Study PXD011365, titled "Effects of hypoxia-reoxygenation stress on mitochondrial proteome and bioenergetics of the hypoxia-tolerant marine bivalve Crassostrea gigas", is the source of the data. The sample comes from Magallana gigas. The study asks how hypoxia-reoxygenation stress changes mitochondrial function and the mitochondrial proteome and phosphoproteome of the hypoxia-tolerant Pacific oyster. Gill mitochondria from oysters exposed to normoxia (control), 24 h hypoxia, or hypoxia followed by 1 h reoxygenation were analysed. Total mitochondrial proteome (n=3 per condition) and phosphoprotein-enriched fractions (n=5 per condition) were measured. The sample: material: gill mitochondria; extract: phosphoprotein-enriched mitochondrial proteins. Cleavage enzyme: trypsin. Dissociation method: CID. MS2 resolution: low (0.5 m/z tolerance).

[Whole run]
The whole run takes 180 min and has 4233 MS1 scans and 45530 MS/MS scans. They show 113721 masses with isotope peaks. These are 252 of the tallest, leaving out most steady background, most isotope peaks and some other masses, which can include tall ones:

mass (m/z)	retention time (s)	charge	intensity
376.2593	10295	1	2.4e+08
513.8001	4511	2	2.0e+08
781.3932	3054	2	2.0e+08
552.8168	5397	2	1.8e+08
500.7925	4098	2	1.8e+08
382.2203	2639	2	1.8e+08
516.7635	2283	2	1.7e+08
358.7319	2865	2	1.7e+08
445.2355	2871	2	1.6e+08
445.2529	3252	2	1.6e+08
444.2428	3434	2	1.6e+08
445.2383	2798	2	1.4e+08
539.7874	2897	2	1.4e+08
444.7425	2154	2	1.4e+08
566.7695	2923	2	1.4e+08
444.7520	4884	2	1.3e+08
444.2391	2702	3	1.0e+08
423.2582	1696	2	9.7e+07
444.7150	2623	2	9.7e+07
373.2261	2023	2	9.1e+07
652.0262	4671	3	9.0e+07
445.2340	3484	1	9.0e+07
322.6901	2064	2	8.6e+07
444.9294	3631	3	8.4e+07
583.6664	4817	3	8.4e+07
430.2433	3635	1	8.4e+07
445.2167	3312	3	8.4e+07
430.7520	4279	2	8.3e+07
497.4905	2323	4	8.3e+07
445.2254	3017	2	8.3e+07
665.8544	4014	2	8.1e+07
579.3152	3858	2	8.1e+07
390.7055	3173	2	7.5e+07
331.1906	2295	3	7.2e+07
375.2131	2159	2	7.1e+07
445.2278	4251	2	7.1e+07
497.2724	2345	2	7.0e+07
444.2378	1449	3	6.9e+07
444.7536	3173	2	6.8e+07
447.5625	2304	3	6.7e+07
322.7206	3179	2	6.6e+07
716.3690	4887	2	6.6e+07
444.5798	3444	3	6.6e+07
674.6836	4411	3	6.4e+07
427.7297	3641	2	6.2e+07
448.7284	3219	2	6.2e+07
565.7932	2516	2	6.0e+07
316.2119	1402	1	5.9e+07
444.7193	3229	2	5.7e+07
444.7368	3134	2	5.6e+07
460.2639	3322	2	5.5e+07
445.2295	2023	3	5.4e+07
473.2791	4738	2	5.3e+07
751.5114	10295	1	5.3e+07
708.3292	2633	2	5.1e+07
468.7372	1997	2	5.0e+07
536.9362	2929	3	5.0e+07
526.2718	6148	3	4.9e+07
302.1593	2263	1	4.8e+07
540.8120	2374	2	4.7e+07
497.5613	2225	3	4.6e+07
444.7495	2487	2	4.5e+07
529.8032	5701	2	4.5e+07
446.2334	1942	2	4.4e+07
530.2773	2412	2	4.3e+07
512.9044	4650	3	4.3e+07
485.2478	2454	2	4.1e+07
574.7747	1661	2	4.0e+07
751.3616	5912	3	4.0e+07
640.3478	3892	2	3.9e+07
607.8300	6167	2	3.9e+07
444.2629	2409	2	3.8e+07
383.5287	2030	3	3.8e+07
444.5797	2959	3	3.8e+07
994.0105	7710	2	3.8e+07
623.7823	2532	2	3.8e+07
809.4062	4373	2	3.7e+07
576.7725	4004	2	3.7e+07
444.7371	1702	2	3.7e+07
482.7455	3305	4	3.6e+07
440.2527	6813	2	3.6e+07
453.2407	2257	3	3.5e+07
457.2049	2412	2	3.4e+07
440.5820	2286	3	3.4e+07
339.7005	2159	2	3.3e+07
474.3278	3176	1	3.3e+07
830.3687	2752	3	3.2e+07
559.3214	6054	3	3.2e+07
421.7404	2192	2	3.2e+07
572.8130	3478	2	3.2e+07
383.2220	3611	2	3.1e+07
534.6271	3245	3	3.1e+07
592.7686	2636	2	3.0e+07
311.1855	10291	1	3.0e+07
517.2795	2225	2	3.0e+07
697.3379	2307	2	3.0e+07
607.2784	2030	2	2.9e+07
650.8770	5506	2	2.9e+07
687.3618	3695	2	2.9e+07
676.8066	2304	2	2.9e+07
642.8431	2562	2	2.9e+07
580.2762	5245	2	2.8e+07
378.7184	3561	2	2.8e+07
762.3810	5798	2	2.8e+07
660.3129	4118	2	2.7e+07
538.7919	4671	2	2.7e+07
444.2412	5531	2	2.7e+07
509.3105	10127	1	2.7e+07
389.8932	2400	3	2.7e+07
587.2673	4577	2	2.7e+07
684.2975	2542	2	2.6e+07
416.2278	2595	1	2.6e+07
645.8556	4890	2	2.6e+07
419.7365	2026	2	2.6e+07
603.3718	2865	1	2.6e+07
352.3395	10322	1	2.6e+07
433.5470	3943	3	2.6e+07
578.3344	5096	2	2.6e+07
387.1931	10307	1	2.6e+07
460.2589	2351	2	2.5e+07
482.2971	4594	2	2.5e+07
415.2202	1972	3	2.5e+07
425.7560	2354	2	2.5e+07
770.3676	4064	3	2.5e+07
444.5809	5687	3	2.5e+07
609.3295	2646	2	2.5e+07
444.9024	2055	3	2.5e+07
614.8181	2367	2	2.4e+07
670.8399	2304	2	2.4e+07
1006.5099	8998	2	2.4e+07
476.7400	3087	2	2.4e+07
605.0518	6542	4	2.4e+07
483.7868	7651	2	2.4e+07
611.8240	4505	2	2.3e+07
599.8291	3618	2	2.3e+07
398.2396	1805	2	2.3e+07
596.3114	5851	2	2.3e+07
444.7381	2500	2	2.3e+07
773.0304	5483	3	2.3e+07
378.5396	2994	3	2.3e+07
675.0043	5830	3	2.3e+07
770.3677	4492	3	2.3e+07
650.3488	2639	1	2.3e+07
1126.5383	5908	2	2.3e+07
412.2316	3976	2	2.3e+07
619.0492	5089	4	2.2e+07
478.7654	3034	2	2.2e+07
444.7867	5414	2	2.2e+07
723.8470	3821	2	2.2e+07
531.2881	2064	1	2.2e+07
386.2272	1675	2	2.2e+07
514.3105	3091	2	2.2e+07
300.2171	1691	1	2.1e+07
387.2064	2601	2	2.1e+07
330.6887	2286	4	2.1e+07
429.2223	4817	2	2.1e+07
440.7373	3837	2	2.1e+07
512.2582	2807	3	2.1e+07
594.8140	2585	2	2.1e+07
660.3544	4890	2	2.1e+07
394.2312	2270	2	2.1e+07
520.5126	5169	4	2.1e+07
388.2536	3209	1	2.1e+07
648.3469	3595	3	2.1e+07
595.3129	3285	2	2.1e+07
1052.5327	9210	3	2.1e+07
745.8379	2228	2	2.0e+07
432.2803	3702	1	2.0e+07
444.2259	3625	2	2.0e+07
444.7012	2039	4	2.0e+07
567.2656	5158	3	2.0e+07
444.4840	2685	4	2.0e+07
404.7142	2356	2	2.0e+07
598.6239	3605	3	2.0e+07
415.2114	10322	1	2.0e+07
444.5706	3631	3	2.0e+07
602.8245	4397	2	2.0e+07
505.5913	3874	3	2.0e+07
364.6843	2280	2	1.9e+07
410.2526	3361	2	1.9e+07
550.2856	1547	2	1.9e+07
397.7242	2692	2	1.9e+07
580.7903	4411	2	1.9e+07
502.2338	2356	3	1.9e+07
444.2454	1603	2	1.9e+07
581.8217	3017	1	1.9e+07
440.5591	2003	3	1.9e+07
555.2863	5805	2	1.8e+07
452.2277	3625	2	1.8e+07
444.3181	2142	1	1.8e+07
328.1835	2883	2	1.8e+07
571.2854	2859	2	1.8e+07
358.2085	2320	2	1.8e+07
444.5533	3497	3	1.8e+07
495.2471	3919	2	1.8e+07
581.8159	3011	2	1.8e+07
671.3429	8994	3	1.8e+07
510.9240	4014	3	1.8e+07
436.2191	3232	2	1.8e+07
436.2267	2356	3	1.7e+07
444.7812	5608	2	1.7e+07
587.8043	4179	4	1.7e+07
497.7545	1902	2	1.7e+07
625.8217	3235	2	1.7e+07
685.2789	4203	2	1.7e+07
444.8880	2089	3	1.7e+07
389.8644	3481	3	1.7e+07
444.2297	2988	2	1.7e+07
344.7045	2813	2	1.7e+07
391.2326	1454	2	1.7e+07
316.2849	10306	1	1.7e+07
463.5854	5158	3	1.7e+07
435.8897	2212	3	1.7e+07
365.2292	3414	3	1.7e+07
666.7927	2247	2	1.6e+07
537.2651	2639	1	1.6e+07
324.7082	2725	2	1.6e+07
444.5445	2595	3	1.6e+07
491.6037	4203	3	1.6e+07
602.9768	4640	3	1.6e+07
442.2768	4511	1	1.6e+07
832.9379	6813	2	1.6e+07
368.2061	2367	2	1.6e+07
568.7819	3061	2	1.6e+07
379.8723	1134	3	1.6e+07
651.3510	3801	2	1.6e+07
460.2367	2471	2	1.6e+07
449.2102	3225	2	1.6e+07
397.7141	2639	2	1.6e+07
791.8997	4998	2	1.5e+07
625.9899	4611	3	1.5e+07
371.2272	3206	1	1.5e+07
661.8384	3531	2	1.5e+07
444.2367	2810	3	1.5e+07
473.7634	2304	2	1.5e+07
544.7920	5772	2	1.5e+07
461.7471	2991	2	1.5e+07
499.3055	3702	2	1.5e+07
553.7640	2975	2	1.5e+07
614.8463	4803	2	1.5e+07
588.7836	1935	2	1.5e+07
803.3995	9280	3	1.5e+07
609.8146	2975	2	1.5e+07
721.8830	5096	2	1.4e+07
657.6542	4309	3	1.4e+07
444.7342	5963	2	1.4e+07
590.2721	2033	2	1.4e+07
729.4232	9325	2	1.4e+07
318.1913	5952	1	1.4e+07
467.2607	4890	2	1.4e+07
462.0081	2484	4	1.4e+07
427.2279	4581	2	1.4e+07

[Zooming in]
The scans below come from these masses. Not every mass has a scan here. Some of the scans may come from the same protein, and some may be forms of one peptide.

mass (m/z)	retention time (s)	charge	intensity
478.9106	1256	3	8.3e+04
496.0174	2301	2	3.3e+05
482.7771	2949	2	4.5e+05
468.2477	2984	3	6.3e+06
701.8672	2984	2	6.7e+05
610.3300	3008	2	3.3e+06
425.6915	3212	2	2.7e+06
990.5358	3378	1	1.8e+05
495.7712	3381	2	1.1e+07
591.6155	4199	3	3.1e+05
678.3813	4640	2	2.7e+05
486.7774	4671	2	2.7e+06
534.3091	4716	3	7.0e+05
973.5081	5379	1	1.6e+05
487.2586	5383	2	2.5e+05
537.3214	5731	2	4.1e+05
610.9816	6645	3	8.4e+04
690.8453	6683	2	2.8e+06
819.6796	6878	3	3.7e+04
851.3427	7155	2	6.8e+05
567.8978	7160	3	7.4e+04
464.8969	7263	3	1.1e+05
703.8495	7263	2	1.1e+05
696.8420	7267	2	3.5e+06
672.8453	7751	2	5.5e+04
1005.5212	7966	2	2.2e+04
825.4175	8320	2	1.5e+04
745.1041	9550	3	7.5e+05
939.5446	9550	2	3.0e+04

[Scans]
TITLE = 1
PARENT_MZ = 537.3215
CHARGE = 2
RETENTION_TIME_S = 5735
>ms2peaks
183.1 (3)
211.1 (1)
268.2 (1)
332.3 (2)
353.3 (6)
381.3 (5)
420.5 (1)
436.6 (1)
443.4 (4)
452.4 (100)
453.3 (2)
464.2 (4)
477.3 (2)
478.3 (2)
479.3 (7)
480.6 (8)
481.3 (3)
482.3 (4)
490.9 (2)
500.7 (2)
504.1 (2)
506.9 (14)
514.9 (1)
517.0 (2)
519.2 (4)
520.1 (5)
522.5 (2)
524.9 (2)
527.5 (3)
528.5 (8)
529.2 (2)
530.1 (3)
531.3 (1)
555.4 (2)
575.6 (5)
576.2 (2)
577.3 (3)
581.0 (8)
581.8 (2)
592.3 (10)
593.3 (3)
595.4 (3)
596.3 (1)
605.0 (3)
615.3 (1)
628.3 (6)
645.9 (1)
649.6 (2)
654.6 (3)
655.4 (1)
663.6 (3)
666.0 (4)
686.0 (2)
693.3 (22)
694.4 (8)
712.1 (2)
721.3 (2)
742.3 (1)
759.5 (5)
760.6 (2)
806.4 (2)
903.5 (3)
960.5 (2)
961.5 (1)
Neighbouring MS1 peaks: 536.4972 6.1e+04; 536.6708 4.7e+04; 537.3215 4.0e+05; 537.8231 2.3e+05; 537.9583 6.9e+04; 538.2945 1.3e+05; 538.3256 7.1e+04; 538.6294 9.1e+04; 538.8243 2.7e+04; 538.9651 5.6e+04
Assigned peaks:
y4: 479.3
y5 +I: 592.3
y6 +T: 693.3
y8 +PI: 903.5
y8^2: 452.4
y9 +G: 960.5
b4: 381.3
b5 +T: 482.3
b6 +I: 595.4
b5-H2O: 464.2
b6-H2O: 577.3
a4: 353.3
y5 13C: 593.3
b6 13C: 596.3
y6 13C: 694.4
y9 13C: 961.5
Sequences that fit:
  LGPITIFNAK [0.99]
From: Rhophilin-2 (A0A8W8KG06, Magallana gigas)

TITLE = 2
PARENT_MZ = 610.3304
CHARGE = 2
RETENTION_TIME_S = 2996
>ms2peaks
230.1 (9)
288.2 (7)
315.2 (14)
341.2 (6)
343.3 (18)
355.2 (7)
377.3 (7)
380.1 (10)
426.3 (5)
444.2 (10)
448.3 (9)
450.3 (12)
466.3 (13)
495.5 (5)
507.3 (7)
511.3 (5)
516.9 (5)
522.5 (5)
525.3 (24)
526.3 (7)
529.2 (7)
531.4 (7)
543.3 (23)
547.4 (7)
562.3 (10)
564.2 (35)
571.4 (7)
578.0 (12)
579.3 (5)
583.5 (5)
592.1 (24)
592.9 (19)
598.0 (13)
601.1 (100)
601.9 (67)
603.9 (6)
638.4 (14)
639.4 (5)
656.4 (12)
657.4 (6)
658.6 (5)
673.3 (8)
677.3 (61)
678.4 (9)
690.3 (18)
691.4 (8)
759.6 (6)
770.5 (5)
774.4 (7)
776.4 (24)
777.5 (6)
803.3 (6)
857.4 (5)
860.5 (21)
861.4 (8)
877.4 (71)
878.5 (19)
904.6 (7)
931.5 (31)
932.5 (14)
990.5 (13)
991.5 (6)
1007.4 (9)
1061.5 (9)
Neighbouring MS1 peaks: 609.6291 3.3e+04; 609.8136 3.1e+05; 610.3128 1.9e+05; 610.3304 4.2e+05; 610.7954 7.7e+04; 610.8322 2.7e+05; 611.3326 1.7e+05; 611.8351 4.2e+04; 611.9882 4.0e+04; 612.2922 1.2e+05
Assigned peaks:
y4: 450.3
y5 +N: 564.2
y6 +L: 677.3
y7 +V: 776.4
y8 +T: 877.4
y9 +I: 990.5
y10 +A: 1061.5
y10^2: 531.4
b3 +SAA: 230.1
b4 +I: 343.3
b5 +T: 444.2
b6 +V: 543.3
b7 +L: 656.4
b8 +N: 770.5
b9 +S: 857.4
y8-NH3: 860.5
b5-H2O: 426.3
b6-H2O: 525.3
b7-H2O: 638.4
a4: 315.2
parent-H2O^2: 601.1
b6-H2O 13C: 526.3
b7 13C: 657.4
y6 13C: 678.4
y7 13C: 777.5
y8-NH3 13C: 861.4
y8 13C: 878.5
y9 13C: 991.5
Sequences that fit:
  SAAITVLNSESK [0.99]
From: Citrate synthase (A0A8W8MUL8, Magallana gigas)

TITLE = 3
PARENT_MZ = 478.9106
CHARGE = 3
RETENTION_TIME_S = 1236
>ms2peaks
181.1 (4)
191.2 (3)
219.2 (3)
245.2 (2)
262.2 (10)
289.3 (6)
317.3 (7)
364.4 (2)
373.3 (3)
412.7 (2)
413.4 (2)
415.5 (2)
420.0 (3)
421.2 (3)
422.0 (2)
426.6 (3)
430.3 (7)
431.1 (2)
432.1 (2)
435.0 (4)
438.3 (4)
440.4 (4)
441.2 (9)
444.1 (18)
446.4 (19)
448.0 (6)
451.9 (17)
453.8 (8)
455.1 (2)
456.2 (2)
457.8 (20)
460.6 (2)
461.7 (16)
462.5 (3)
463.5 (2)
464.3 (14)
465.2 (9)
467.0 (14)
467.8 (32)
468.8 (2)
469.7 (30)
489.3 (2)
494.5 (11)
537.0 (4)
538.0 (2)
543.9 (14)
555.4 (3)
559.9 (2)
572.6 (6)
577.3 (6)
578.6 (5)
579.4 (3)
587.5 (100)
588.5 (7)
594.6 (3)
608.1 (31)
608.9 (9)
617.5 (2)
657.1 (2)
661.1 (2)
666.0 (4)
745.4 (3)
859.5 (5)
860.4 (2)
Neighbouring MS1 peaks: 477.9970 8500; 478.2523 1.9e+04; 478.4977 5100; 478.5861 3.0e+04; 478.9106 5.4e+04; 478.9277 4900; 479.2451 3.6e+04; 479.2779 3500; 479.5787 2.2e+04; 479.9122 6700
Assigned peaks:
y3 +AAR: 317.3
y4 +M[Oxidation]: 464.3
y5 +L: 577.3
y8 +PAN: 859.5
y9^2 +K: 494.5
y10^2 +V: 543.9
y11^2 +S: 587.5
y12^3 +M[Oxidation]: 441.2
b2 +NM[Oxidation]: 262.2
b10^2: 559.9
y8 13C: 860.4
Sequences that fit:
  NM[Oxidation]SVKPANLM[Oxidation]AAR [0.99]
From: a variant or close relative of Mitochondrial carrier-like protein 2 (A0A8W8J9K7, Magallana gigas)

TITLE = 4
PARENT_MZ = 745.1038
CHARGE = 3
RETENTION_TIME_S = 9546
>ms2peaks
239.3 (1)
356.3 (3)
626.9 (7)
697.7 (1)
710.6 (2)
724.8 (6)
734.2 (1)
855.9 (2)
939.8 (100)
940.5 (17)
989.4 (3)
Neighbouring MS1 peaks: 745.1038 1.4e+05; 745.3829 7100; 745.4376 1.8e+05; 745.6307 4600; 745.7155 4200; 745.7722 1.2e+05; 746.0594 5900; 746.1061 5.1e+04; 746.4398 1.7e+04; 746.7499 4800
Assigned peaks:
y19^2: 939.8
y19^3: 626.9
y20^2 +V: 989.4
b3 +[Acetyl]-TLV: 356.3
Sequences that fit:
  [Acetyl]-TLVPAGVSAVIITALHPLGYAK [0.60]
  something else [0.40]
From: Mitochondrial carrier-like protein 2 (A0A8W8J9K7, Magallana gigas), if the peptide is right

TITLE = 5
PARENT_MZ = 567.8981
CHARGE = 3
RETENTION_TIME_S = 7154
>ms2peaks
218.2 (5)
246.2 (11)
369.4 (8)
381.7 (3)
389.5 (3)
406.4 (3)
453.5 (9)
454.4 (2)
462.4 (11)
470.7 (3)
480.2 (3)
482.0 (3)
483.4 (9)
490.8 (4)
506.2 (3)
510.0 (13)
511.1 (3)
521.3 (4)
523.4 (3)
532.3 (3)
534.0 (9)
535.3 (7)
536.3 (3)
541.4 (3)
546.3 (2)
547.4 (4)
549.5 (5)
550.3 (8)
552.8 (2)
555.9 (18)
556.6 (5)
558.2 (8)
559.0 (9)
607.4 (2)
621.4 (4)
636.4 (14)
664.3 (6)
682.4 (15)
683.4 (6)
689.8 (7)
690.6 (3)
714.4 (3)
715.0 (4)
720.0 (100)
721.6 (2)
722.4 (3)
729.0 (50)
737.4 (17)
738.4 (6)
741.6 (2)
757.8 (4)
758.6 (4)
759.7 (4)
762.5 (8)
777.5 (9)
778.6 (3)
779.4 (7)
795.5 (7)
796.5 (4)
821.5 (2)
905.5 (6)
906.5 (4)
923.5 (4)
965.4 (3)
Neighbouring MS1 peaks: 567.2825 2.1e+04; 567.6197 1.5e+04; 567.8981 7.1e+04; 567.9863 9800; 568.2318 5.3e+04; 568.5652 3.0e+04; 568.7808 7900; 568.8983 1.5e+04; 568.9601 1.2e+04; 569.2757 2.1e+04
Assigned peaks:
y3 +C[Carbamidomethyl]WR: 521.3
y4 +D: 636.4
y5 +T: 737.4
y6 +W: 923.5
y6^2: 462.4
y7^2 +G: 490.8
y8^2 +T: 541.4
y11^2 +PDY: 729.0
b2 +NM: 246.2
b5 +PDY: 621.4
b6 +T: 722.4
b7 +G: 779.4
b8 +W: 965.4
b8^2: 483.4
b9^2 +T: 534.0
y6-H2O^2: 453.5
y11-H2O^2: 720.0
a2: 218.2
y5 13C: 738.4
Sequences that fit:
  NMPDYTGWTDC[Carbamidomethyl]WR [0.99]
From: Mitochondrial carrier-like protein 2 (A0A8W8J9K7, Magallana gigas)

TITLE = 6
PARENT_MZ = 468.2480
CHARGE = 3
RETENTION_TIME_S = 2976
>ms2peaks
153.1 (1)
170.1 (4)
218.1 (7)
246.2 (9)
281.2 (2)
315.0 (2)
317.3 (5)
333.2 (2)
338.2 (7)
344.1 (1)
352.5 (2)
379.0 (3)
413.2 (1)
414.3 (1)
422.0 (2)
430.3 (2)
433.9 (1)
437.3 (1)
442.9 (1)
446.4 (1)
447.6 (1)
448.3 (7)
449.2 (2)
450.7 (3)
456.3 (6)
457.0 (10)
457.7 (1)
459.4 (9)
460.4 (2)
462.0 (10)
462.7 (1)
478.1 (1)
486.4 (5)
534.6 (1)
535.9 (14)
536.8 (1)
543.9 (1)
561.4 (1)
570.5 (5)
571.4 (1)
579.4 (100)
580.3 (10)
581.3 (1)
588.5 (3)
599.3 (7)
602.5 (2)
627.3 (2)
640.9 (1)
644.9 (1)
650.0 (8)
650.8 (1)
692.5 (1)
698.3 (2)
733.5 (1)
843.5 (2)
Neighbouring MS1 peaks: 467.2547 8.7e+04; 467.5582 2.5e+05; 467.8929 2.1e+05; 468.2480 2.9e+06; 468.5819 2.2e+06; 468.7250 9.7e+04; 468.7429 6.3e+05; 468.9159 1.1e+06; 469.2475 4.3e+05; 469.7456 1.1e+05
Assigned peaks:
y2 +AR: 246.2
y3 +A: 317.3
y4 +M: 448.3
y6^2 +NL: 338.2
y9^2 +KPA: 486.4
y10^2 +V: 535.9
a2: 218.1
b11^2 or y11^2: 579.4
y4 13C: 449.2
Sequences that fit:
  NMSVKPANLMAAR [0.99]
From: a variant or close relative of Mitochondrial carrier-like protein 2 (A0A8W8J9K7, Magallana gigas)

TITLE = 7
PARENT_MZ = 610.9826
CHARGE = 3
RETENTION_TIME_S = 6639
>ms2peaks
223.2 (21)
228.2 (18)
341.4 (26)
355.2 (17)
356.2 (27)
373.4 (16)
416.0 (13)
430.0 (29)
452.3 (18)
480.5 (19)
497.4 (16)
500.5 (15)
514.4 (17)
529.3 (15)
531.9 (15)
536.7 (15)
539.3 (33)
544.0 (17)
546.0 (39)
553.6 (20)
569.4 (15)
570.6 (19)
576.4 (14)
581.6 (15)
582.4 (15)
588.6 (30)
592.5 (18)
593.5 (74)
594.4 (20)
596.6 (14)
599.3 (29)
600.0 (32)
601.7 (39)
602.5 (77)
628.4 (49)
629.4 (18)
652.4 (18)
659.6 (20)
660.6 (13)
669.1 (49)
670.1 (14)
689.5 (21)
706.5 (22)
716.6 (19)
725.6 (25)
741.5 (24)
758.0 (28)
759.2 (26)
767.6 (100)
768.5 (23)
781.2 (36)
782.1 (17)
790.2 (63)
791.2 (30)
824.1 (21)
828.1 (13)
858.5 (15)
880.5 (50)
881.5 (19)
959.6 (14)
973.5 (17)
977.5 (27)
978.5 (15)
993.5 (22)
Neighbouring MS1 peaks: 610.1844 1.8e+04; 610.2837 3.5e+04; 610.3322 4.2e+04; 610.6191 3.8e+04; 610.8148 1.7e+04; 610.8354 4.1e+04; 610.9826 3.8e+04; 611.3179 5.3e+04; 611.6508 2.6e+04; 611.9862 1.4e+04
Assigned peaks:
y4: 514.4
y5 +N: 628.4
y6 +L: 741.5
y8 +TM: 973.5
y9^2 +I: 544.0
y10^2 +V: 593.5
y13^2 +PNH: 767.6
y14^2 +L: 824.1
b7^2: 373.4
b8 +I: 858.5
b8^2: 430.0
b9 +T: 959.6
b9^2: 480.5
b10^2 +M: 546.0
b11^2 +L: 602.5
b12^2 +N: 659.6
b13^2 +N: 716.6
b14^2 +F: 790.2
y5 13C: 629.4
Sequences that fit:
  SPLPNHVITMLNNFPH [0.99]
From: Citrate synthase (A0A8W8MUL8, Magallana gigas)

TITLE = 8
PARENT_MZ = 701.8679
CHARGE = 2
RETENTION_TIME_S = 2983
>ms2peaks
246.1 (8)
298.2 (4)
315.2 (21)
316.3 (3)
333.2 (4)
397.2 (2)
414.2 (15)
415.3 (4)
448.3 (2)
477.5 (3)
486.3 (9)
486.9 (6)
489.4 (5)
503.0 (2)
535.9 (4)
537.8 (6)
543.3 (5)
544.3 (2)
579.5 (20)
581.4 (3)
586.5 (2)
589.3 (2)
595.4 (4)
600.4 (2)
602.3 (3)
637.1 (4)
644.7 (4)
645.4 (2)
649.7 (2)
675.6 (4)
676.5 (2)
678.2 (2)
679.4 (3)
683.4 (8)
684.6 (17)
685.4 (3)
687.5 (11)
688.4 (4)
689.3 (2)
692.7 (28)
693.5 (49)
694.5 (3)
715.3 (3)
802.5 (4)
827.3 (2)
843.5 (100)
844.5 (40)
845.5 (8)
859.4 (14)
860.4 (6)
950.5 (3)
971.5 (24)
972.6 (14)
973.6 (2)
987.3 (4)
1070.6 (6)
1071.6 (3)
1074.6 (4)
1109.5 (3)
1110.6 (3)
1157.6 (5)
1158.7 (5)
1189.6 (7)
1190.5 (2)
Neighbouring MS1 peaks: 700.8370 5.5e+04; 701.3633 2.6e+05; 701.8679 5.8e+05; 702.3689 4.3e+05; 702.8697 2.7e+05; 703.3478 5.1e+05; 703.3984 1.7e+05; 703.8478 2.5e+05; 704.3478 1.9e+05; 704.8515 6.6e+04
Assigned peaks:
y4: 448.3
y8: 843.5
y9 +K: 971.5
y9^2: 486.3
y10 +V: 1070.6
b3 +NMS: 333.2
b3-H2O: 315.2
b4-H2O: 414.2
b2 or y2: 246.1
y11^2 or b11^2: 579.5
parent-H2O^2: 692.7
y8 13C: 844.5
y9 13C: 972.6
y10 13C: 1071.6
Sequences that fit:
  NMSVKPANLMAAR [0.99]
From: a variant or close relative of Mitochondrial carrier-like protein 2 (A0A8W8J9K7, Magallana gigas)

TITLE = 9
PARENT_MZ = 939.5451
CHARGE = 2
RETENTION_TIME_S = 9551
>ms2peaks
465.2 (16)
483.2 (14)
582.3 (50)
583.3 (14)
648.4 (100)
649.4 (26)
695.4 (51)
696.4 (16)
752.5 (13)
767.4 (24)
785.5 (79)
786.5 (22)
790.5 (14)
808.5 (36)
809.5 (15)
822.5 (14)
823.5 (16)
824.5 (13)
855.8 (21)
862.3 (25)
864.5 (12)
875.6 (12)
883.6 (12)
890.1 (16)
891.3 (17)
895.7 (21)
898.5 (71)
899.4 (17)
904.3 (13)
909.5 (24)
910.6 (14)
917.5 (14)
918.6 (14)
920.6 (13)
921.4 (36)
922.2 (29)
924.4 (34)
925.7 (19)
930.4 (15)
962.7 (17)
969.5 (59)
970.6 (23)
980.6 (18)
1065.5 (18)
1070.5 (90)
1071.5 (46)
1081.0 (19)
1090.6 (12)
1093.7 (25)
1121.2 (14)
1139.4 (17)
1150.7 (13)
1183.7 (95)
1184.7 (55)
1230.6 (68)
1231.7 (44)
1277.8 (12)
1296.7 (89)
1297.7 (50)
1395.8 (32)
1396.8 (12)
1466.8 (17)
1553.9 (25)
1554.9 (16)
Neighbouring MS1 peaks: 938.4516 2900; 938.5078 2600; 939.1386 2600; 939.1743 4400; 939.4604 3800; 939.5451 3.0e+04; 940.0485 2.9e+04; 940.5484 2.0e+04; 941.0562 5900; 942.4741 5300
Assigned peaks:
y6: 648.4
y7 +H: 785.5
y8 +L: 898.5
y9 +A: 969.5
y10 +T: 1070.5
y11 +I: 1183.7
y12 +I: 1296.7
y13 +V: 1395.8
y14 +A: 1466.8
y15 +S: 1553.9
y17^2 +GV: 855.8
y18^2 +A: 891.3
b6: 483.2
b7 +V: 582.3
b8 +I: 695.4
b9 +I: 808.5
b10 +T: 909.5
b11 +A: 980.6
b12 +L: 1093.7
b13 +H: 1230.6
y7-H2O: 767.4
b6-H2O: 465.2
b9-H2O: 790.5
b11-H2O: 962.7
parent-H2O^2: 930.4
b7 13C: 583.3
y6 13C: 649.4
b8 13C: 696.4
y7 13C: 786.5
b9 13C: 809.5
y8 13C: 899.4
b10 13C: 910.6
y9 13C: 970.6
y10 13C: 1071.5
y11 13C: 1184.7
b13 13C: 1231.7
y12 13C: 1297.7
y13 13C: 1396.8
y15 13C: 1554.9
Sequences that fit:
  PAGVSAVIITALHPLGYAK [0.99]
From: Mitochondrial carrier-like protein 2 (A0A8W8J9K7, Magallana gigas)

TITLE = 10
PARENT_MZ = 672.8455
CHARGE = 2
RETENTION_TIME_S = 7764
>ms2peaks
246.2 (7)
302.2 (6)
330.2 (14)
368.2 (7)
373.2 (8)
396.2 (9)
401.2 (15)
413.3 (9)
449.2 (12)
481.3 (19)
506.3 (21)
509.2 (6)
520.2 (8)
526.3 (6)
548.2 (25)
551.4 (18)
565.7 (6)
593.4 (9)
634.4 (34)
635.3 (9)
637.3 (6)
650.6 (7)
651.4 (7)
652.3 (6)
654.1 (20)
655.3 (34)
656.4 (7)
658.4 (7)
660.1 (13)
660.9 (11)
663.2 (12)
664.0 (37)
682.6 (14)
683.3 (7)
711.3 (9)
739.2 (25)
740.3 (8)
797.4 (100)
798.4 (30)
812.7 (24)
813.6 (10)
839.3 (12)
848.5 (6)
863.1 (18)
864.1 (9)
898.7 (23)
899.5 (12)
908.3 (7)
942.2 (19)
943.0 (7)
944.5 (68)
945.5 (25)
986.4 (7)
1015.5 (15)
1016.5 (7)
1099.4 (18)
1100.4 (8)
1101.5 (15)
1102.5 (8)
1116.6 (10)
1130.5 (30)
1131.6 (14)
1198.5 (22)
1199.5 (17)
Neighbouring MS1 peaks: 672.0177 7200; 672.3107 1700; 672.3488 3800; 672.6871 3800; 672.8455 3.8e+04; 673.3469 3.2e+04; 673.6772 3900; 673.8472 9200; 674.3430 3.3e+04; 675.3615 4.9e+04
Assigned peaks:
y2 +VK: 246.2
y4 +FL: 506.3
y5 +Q: 634.4
y6 +Y: 797.4
y7 +F: 944.5
y8 +A: 1015.5
y9 +D: 1130.5
y9^2: 565.7
b3 +VDD: 330.2
b4 +A: 401.2
b5 +F: 548.2
b6 +Y: 711.3
b7 +Q: 839.3
b8 +F: 986.4
b9 +L: 1099.4
b10 +V: 1198.5
a3: 302.2
a5: 520.2
a6: 683.3
parent-H2O^2: 664.0
y5 13C: 635.3
y6 13C: 798.4
y7 13C: 945.5
y8 13C: 1016.5
b9 13C: 1100.4
y9 13C: 1131.6
b10 13C: 1199.5
Sequences that fit:
  VDDAFYQFLVK [0.99]
From: Heat shock 70 kDa protein 12A (CGI_10008312, K1QDC3, Magallana gigas)

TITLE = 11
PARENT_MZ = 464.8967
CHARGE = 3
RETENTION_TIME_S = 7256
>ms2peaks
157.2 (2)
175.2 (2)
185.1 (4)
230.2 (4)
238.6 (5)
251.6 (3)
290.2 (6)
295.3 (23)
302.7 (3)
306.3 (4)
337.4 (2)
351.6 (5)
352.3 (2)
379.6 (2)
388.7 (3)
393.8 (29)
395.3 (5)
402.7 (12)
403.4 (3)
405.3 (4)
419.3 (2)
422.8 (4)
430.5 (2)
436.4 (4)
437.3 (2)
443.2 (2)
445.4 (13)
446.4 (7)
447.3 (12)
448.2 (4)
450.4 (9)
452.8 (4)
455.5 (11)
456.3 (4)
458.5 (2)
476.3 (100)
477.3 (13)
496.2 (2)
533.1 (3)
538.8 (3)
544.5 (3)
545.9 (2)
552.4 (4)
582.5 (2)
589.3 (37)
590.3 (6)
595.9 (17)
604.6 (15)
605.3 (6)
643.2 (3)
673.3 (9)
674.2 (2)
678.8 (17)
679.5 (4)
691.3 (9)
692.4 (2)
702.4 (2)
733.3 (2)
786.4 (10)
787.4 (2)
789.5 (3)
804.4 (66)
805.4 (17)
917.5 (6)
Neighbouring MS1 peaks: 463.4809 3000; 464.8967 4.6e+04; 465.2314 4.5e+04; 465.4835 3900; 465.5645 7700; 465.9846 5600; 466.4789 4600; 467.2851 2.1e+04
Assigned peaks:
y1 +R: 175.2
y2 +D: 290.2
y3 +W: 476.3
y3^2: 238.6
y4 +I: 589.3
y4^2: 295.3
y5 +L: 702.4
y6 +S: 789.5
y6^2: 395.3
y8^2 +MA: 496.2
y10^2 +GC[Carbamidomethyl]: 604.6
b2 +AL: 185.1
b6^2: 302.7
b7 +S: 691.3
b8 +L: 804.4
b8^2: 402.7
b9 +I: 917.5
b10^2 +W: 552.4
y10-H2O^2: 595.9
b7-H2O: 673.3
b8-H2O: 786.4
b8-H2O^2: 393.8
b9-H2O^2: 450.4
y3 13C: 477.3
y4 13C: 590.3
b7-H2O 13C: 674.2
b7 13C: 692.4
b8-H2O 13C: 787.4
b8 13C: 805.4
Sequences that fit:
  ALGC[Carbamidomethyl]MASLIWDR [0.99]
From: Citrate synthase (A0A8W8MUL8, Magallana gigas)

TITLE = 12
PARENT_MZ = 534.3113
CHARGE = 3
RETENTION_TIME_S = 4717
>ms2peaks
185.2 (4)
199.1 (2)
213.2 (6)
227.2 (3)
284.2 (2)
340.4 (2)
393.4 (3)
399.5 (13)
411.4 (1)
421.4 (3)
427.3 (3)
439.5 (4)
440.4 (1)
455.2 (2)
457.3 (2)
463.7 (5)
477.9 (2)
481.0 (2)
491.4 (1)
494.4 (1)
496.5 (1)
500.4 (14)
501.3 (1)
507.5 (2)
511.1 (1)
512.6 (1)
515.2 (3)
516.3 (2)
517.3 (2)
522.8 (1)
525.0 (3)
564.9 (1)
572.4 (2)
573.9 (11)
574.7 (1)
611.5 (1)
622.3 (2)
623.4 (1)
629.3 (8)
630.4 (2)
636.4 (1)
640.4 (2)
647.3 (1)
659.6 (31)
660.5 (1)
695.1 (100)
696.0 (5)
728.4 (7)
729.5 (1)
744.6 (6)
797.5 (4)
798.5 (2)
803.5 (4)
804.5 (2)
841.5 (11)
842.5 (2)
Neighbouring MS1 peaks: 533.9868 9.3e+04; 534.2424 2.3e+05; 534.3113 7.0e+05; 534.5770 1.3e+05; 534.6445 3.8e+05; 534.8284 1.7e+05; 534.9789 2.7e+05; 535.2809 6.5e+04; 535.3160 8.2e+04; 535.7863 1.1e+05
Assigned peaks:
y7: 728.4
y8 +I: 841.5
y8^2: 421.4
y12^2: 659.6
y13^2 +A: 695.1
y14^2 +V: 744.6
b2 +IV: 213.2
b3 +A: 284.2
a2: 185.2
y7 13C: 729.5
y8 13C: 842.5
Sequences that fit:
  IVAPELHIGPSQIAR [0.98]
From: Uncharacterized protein (CGI_10000634, K1QK15, Magallana gigas)

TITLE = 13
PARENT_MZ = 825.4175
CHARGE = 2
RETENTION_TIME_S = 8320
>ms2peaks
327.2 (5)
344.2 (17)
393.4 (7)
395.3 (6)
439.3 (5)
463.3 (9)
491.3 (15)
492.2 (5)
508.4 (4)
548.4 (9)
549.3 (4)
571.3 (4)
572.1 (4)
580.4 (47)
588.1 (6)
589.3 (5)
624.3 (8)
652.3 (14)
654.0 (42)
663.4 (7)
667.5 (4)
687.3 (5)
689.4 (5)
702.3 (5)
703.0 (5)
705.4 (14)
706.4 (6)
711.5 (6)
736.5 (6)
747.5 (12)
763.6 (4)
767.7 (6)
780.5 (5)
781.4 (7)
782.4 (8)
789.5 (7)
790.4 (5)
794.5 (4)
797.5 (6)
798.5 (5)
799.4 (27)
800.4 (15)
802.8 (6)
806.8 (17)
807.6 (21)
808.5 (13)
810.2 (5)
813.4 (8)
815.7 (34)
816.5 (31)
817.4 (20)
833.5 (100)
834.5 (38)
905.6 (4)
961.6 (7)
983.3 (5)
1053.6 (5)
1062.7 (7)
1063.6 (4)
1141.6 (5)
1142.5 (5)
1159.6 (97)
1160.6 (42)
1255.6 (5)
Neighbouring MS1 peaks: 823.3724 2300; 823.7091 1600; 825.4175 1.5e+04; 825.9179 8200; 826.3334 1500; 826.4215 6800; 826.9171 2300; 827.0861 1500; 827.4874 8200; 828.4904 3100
Assigned peaks:
y3 +TFK: 395.3
y4 +L: 508.4
y6 +PM: 736.5
y7 +P: 833.5
y8 +Q: 961.6
y9 +T: 1062.7
y10 +P: 1159.6
y10^2: 580.4
y11^2 +F: 654.0
y12^2 +D: 711.5
b3 +DLD: 344.2
b4 +F: 491.3
b6 +PT: 689.4
b11: 1255.6
y10-H2O: 1141.6
b7-H2O: 799.4
a4: 463.3
b4 13C: 492.2
b7-H2O 13C: 800.4
y7 13C: 834.5
y9 13C: 1063.6
y10 13C: 1160.6
Sequences that fit:
  DLDFPTQPPMLTFK [0.99]
From: Serrate RNA effector molecule-like protein (CGI_10024581, K1QZT3, Magallana gigas)

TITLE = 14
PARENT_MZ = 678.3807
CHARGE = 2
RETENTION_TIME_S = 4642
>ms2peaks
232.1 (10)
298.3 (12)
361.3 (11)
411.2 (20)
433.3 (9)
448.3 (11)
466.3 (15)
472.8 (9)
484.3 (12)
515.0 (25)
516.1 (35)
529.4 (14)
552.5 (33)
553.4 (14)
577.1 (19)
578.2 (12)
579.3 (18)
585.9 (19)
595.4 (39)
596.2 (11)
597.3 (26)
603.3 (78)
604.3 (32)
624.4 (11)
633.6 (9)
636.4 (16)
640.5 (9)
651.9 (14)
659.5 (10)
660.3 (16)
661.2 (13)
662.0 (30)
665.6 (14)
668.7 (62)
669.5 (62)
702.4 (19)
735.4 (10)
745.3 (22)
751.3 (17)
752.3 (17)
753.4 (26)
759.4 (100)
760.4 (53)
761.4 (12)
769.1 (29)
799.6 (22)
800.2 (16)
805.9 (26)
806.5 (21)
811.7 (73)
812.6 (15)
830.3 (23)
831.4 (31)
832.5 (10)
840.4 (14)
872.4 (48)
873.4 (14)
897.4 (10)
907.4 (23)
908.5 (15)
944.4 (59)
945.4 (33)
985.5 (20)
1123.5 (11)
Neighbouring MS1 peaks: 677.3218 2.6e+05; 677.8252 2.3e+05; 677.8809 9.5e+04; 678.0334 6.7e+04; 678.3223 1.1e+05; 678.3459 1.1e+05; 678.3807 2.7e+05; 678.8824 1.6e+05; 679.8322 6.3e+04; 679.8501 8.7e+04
Assigned peaks:
y5: 516.1
y6 +S: 603.3
y7 +V: 702.4
y8 +G: 759.4
y9 +L: 872.4
y10 +I: 985.5
b5: 484.3
b6 +L: 597.3
b8 +GV: 753.4
b9 +S: 840.4
b5-H2O: 466.3
b6-H2O: 579.3
b7-H2O: 636.4
b8-H2O: 735.4
parent-H2O^2: 669.5
y6 13C: 604.3
y8 13C: 760.4
y9 13C: 873.4
Sequences that fit:
  EAGLILGVSPSANK [0.99]
From: J domain-containing protein (A0A8W8IXA5, Magallana gigas)

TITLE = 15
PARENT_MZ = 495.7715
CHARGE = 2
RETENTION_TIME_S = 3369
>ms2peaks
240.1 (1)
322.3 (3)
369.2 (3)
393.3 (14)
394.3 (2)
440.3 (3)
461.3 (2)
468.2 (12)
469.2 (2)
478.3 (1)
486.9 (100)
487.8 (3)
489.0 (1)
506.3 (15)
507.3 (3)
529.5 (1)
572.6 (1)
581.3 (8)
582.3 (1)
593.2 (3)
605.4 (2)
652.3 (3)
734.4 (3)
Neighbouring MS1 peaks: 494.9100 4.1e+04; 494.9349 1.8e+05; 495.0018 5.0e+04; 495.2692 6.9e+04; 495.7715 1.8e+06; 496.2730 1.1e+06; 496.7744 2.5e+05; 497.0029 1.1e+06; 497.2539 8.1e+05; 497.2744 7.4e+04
Assigned peaks:
y2 +FR: 322.3
y3 +A: 393.3
y4 +I: 506.3
y5 +V: 605.4
y6 +E: 734.4
b2-NH3: 240.1
b3-NH3: 369.2
b4-NH3: 468.2
b5-NH3: 581.3
b6-NH3: 652.3
parent-H2O^2: 486.9
y3 13C: 394.3
b4-NH3 13C: 469.2
y4 13C: 507.3
b5-NH3 13C: 582.3
Sequences that fit:
  QQEVIAFR [0.99]
From: Citrate synthase (A0A8W8MUL8, Magallana gigas)

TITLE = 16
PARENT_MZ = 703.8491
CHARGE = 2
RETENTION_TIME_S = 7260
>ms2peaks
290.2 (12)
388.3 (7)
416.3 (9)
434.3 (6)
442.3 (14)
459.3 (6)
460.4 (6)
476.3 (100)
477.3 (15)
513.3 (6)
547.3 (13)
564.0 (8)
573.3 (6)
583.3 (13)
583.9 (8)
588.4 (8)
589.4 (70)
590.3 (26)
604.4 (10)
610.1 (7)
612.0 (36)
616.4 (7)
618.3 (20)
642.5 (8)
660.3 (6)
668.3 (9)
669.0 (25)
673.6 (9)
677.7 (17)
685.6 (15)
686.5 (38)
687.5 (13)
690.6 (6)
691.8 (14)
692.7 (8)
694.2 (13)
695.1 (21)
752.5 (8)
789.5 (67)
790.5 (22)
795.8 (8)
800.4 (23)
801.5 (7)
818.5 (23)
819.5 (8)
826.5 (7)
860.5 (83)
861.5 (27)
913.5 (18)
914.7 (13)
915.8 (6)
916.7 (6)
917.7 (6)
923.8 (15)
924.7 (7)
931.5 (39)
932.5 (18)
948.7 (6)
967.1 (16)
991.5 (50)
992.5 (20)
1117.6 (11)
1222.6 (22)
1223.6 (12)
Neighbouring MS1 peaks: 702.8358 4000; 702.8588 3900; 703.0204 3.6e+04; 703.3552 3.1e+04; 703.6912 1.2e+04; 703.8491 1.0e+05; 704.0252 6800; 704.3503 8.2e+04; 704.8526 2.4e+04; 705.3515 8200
Against scan 11, this peptide measures about 14.02 Da heavier. Shared peaks include scan 11's y2, y3, y4 and y6. Shifted by that mass, divided by the ion's charge: scan 11's b8 to 818.5, b9 to 931.5, y10^2 to 612.0.
Assigned peaks:
y2 +DR: 290.2
y3 +W: 476.3
y4 +I: 589.4
y6 +SL: 789.5
y7 +A: 860.5
y8 +M: 991.5
y9^2 +C[Propionamide]: 583.3
y10 +G: 1222.6
y10^2: 612.0
y11^2 +L: 668.3
b4: 416.3
b5 +M: 547.3
b6 +A: 618.3
b8 +SL: 818.5
b9 +I: 931.5
b10 +W: 1117.6
y3-NH3: 459.3
b8-H2O: 800.4
b9-H2O: 913.5
a4: 388.3
parent-H2O^2: 695.1
y3 13C: 477.3
y4 13C: 590.3
y6 13C: 790.5
b8 13C: 819.5
y7 13C: 861.5
b9-H2O 13C: 914.7
b9 13C: 932.5
y8 13C: 992.5
y10 13C: 1223.6
Sequences that fit:
  ALGC[Propionamide]MASLIWDR [0.90]
From: Citrate synthase (A0A8W8MUL8, Magallana gigas)

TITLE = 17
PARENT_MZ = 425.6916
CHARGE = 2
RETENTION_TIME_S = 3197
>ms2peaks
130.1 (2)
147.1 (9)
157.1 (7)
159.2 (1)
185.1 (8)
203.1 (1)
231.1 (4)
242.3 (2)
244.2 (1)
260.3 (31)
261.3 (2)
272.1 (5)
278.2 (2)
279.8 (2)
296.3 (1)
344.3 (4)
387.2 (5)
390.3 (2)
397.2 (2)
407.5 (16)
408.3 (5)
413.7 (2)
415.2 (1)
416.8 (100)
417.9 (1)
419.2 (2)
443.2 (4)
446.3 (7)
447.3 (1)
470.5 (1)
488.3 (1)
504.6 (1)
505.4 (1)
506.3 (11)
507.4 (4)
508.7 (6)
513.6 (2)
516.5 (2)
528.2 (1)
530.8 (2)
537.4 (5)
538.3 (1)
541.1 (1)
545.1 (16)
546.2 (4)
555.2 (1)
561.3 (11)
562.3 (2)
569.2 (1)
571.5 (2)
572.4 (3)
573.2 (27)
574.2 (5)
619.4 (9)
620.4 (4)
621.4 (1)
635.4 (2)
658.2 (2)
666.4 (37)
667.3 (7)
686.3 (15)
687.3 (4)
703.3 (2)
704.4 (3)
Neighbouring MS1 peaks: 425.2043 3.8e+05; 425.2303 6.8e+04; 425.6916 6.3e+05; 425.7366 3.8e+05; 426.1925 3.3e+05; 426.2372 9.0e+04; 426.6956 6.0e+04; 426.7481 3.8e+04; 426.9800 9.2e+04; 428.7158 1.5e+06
Assigned peaks:
y1 +K: 147.1
y5: 666.4
b2 +SP: 185.1
b3 +S: 272.1
b4 +D: 387.2
b5 +W: 573.2
b6 +M: 704.4
y2-H2O: 260.3
y3-H2O: 446.3
y4-H2O: 561.3
b6-H2O: 686.3
a2: 157.1
parent-H2O^2: 416.8
b5 13C: 574.2
y5 13C: 667.3
b6-H2O 13C: 687.3
Sequences that fit:
  SPSDWMK [0.55]
  something else [0.45]
From: protein-tyrosine-phosphatase (A0A8W8MH99, Magallana gigas), if the peptide is right

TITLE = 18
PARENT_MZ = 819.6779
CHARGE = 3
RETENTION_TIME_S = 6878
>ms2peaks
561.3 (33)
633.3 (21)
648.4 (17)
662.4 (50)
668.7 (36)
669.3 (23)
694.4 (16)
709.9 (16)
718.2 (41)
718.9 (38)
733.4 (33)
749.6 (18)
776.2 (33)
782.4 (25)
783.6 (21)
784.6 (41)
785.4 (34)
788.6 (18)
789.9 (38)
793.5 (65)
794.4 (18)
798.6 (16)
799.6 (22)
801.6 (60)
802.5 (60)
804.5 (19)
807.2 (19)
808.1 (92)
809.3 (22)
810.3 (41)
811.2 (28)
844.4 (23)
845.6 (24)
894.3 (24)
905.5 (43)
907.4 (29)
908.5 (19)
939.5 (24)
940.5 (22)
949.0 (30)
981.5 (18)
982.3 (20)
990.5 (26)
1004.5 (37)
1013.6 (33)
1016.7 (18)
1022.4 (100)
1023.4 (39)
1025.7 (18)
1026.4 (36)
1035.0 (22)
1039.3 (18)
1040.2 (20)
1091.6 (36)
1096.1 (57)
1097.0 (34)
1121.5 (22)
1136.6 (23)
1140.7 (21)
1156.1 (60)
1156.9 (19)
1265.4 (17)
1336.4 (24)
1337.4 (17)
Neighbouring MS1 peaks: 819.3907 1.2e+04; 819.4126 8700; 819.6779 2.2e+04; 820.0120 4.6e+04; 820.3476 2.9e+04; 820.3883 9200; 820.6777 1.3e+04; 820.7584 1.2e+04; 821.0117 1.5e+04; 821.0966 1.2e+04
Assigned peaks:
y5: 561.3
y6 +T: 662.4
y7 +A: 733.4
y8 +C[Propionamide]: 907.4
y10 +VD: 1121.5
y14^2: 782.4
y16^2 +DM: 905.5
y18^2 +SE: 1013.6
y20^2 +DM: 1136.6
b8: 894.3
b11 +QQD: 1265.4
b11^2: 633.3
b12 +A: 1336.4
b12^2: 668.7
b14^2 +VD: 776.2
b17^2 +C[Propionamide]AT: 949.0
b19^2 +TA: 1035.0
b20^2 +L: 1091.6
b21^2 +E: 1156.1
b18-H2O^2: 990.5
b13^2 or y13^2: 718.2
y9 or b9: 1022.4
y8 13C: 908.5
b12 13C: 1337.4
Sequences that fit:
  NADMSEDMQQDAVDC[Propionamide]ATTALEK [0.70]
  something else [0.30]
From: Dynein light chain (CGI_10020305, K1R3A7, Magallana gigas), if the peptide is right

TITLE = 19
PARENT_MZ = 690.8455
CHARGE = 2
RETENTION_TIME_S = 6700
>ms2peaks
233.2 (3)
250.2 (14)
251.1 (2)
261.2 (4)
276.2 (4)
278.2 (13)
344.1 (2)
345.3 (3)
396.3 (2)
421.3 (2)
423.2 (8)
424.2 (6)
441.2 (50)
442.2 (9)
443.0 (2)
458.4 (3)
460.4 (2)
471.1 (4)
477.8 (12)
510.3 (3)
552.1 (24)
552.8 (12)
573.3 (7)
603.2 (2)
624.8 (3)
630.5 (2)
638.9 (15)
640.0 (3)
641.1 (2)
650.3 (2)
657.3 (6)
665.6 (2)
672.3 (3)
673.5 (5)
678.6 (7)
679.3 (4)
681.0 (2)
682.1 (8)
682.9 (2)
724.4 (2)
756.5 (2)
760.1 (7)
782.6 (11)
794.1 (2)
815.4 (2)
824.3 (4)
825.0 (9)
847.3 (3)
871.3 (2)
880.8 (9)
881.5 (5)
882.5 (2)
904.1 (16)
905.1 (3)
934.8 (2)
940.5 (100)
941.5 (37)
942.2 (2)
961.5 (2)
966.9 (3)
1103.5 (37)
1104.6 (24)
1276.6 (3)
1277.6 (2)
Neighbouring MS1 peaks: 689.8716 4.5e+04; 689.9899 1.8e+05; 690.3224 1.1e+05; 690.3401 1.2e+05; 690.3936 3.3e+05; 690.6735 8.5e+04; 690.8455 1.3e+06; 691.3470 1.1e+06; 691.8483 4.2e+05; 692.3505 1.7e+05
Assigned peaks:
y3 +YIK: 423.2
y4 +S: 510.3
y5 +F: 657.3
y8 +PSV: 940.5
y9 +Y: 1103.5
y9^2: 552.1
b2 +NY: 278.2
b3 +Y: 441.2
b6 +PSV: 724.4
b7 +F: 871.3
y10-H2O^2: 624.8
b2-NH3: 261.2
a2: 250.2
b3 13C: 442.2
y8 13C: 941.5
y9 13C: 1104.6
Sequences that fit:
  NYYPSVFSYIK [0.99]
From: Mitochondrial carrier-like protein 2 (A0A8W8J9K7, Magallana gigas)

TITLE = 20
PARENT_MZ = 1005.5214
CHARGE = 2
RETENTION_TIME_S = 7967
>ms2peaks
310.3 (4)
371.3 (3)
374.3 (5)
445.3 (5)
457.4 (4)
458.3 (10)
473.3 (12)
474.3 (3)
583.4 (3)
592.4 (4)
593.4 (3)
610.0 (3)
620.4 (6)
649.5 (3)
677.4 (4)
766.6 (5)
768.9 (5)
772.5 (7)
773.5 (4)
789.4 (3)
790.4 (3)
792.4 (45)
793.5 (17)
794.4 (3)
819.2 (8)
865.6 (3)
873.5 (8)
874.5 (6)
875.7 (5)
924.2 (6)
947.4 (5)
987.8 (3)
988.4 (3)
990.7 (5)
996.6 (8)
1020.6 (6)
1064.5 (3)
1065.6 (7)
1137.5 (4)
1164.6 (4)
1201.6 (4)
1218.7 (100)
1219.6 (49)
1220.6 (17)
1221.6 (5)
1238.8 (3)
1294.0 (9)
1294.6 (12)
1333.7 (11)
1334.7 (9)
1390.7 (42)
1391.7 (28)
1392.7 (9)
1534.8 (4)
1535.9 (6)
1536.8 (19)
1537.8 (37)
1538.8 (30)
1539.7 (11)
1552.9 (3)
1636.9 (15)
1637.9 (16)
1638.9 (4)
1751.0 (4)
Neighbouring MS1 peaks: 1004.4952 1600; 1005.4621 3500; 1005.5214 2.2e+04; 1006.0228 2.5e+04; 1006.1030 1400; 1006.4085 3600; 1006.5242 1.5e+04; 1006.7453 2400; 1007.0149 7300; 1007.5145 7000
Assigned peaks:
y3 +PVR: 371.3
y4 +S: 458.3
y7 +NSL: 772.5
y8 +T: 873.5
y9 +F: 1020.6
y11 +PT: 1218.7
y11^2: 610.0
y12 +D: 1333.7
y13 +G: 1390.7
y14 +F: 1537.8
y15 +V: 1636.9
y15^2: 819.2
y17^2 +PI: 924.2
b3 +YPI: 374.3
b4 +V: 473.3
b5 +F: 620.4
b6 +G: 677.4
b7 +D: 792.4
b10 +PTF: 1137.5
b11 +T: 1238.8
b14 +NSL: 1552.9
y11-NH3: 1201.6
b14-H2O: 1534.8
b14-NH3: 1535.9
a4: 445.3
a5: 592.4
a6: 649.5
parent-H2O^2: 996.6
b4 13C: 474.3
y7 13C: 773.5
b7 13C: 793.5
y11 13C: 1219.6
y12 13C: 1334.7
y13 13C: 1391.7
y14 13C: 1538.8
y15 13C: 1637.9
Sequences that fit:
  YPIVFGDPTFTNSLSPVR [0.99]
From: Uncharacterized protein (A0A8W8NRR8, Magallana gigas)

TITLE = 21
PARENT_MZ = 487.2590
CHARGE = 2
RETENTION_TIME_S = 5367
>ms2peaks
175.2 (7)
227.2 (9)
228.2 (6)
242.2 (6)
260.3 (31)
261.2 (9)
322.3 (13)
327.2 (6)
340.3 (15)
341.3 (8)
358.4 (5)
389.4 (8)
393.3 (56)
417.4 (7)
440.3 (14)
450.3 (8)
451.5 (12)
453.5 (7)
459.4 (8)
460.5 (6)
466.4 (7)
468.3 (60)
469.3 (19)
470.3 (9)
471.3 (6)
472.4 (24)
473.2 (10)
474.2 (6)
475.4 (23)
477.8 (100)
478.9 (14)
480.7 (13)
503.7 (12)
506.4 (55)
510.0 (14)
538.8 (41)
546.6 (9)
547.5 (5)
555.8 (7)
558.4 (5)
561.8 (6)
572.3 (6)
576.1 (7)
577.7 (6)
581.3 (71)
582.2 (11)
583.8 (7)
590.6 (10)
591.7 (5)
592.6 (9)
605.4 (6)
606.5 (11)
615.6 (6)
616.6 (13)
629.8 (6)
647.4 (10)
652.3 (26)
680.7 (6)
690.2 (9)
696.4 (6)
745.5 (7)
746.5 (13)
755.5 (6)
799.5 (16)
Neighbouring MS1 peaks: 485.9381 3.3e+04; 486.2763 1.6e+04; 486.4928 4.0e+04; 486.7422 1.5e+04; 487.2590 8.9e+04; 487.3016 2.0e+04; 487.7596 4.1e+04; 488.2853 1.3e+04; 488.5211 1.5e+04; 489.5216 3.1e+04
Against scan 15, this peptide measures about 17.02 Da lighter. Shared peaks include that scan's y2, y3, y4 and y5.
Assigned peaks:
y1 +R: 175.2
y2 +F: 322.3
y3 +A: 393.3
y4 +I: 506.4
y5 +V: 605.4
b4: 468.3
b5 +I: 581.3
b6 +A: 652.3
b7 +F: 799.5
b4-H2O: 450.3
parent-H2O^2: 477.8
b4 13C: 469.3
b5 13C: 582.2
Sequences that fit:
  [Gln->pyro-Glu]-QQEVIAFR [0.95]
From: Citrate synthase (A0A8W8MUL8, Magallana gigas)

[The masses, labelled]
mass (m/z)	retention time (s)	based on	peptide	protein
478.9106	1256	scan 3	NM[Oxidation]SVKPANLM[Oxidation]AAR	a variant or close relative of Mitochondrial carrier-like protein 2 (A0A8W8J9K7)
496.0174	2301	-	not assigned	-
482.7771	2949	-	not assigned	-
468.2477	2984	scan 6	NMSVKPANLMAAR	a variant or close relative of Mitochondrial carrier-like protein 2 (A0A8W8J9K7)
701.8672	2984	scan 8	NMSVKPANLMAAR	a variant or close relative of Mitochondrial carrier-like protein 2 (A0A8W8J9K7)
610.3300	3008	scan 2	SAAITVLNSESK	Citrate synthase (A0A8W8MUL8)
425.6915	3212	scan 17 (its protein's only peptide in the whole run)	SPSDWMK (uncertain)	protein-tyrosine-phosphatase (A0A8W8MH99), if the peptide is right (rests on one peptide)
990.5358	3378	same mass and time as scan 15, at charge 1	QQEVIAFR	Citrate synthase (A0A8W8MUL8)
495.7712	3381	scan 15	QQEVIAFR	Citrate synthase (A0A8W8MUL8)
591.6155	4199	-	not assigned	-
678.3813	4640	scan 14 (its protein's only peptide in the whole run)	EAGLILGVSPSANK	J domain-containing protein (A0A8W8IXA5) (rests on one peptide)
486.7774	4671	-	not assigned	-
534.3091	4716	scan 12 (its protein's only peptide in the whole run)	IVAPELHIGPSQIAR	Uncharacterized protein (K1QK15) (rests on one peptide)
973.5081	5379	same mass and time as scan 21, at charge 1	[Gln->pyro-Glu]-QQEVIAFR	Citrate synthase (A0A8W8MUL8)
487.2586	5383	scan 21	[Gln->pyro-Glu]-QQEVIAFR	Citrate synthase (A0A8W8MUL8)
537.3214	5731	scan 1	LGPITIFNAK	Rhophilin-2 (A0A8W8KG06)
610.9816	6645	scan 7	SPLPNHVITMLNNFPH	Citrate synthase (A0A8W8MUL8)
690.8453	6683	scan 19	NYYPSVFSYIK	Mitochondrial carrier-like protein 2 (A0A8W8J9K7)
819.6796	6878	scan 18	NADMSEDMQQDAVDC[Propionamide]ATTALEK (uncertain)	Dynein light chain (K1R3A7), if the peptide is right
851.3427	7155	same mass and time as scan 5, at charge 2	NMPDYTGWTDC[Carbamidomethyl]WR	Mitochondrial carrier-like protein 2 (A0A8W8J9K7)
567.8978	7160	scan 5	NMPDYTGWTDC[Carbamidomethyl]WR	Mitochondrial carrier-like protein 2 (A0A8W8J9K7)
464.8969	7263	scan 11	ALGC[Carbamidomethyl]MASLIWDR	Citrate synthase (A0A8W8MUL8)
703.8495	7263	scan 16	ALGC[Propionamide]MASLIWDR	Citrate synthase (A0A8W8MUL8)
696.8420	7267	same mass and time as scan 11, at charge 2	ALGC[Carbamidomethyl]MASLIWDR	Citrate synthase (A0A8W8MUL8)
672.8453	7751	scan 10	VDDAFYQFLVK	Heat shock 70 kDa protein 12A (K1QDC3)
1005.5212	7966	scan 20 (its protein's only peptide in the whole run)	YPIVFGDPTFTNSLSPVR	Uncharacterized protein (A0A8W8NRR8) (rests on one peptide)
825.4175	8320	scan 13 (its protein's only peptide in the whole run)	DLDFPTQPPMLTFK	Serrate RNA effector molecule-like protein (K1QZT3) (rests on one peptide)
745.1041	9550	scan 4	[Acetyl]-TLVPAGVSAVIITALHPLGYAK (uncertain)	Mitochondrial carrier-like protein 2 (A0A8W8J9K7), if the peptide is right
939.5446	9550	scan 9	PAGVSAVIITALHPLGYAK	Mitochondrial carrier-like protein 2 (A0A8W8J9K7)

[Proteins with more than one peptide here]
- Scans 2, 7, 11, 15, 16 and 21: 4 peptides of Citrate synthase (A0A8W8MUL8, Magallana gigas). These scans cover residues 45-52, 145-160, 169-180 and 429-440 of its 466 residues.
- Scans 3, 5, 6, 8, 9 and 19: 4 peptides of Mitochondrial carrier-like protein 2 (A0A8W8J9K7, Magallana gigas) or of its close relatives. Scan 4 may belong here too.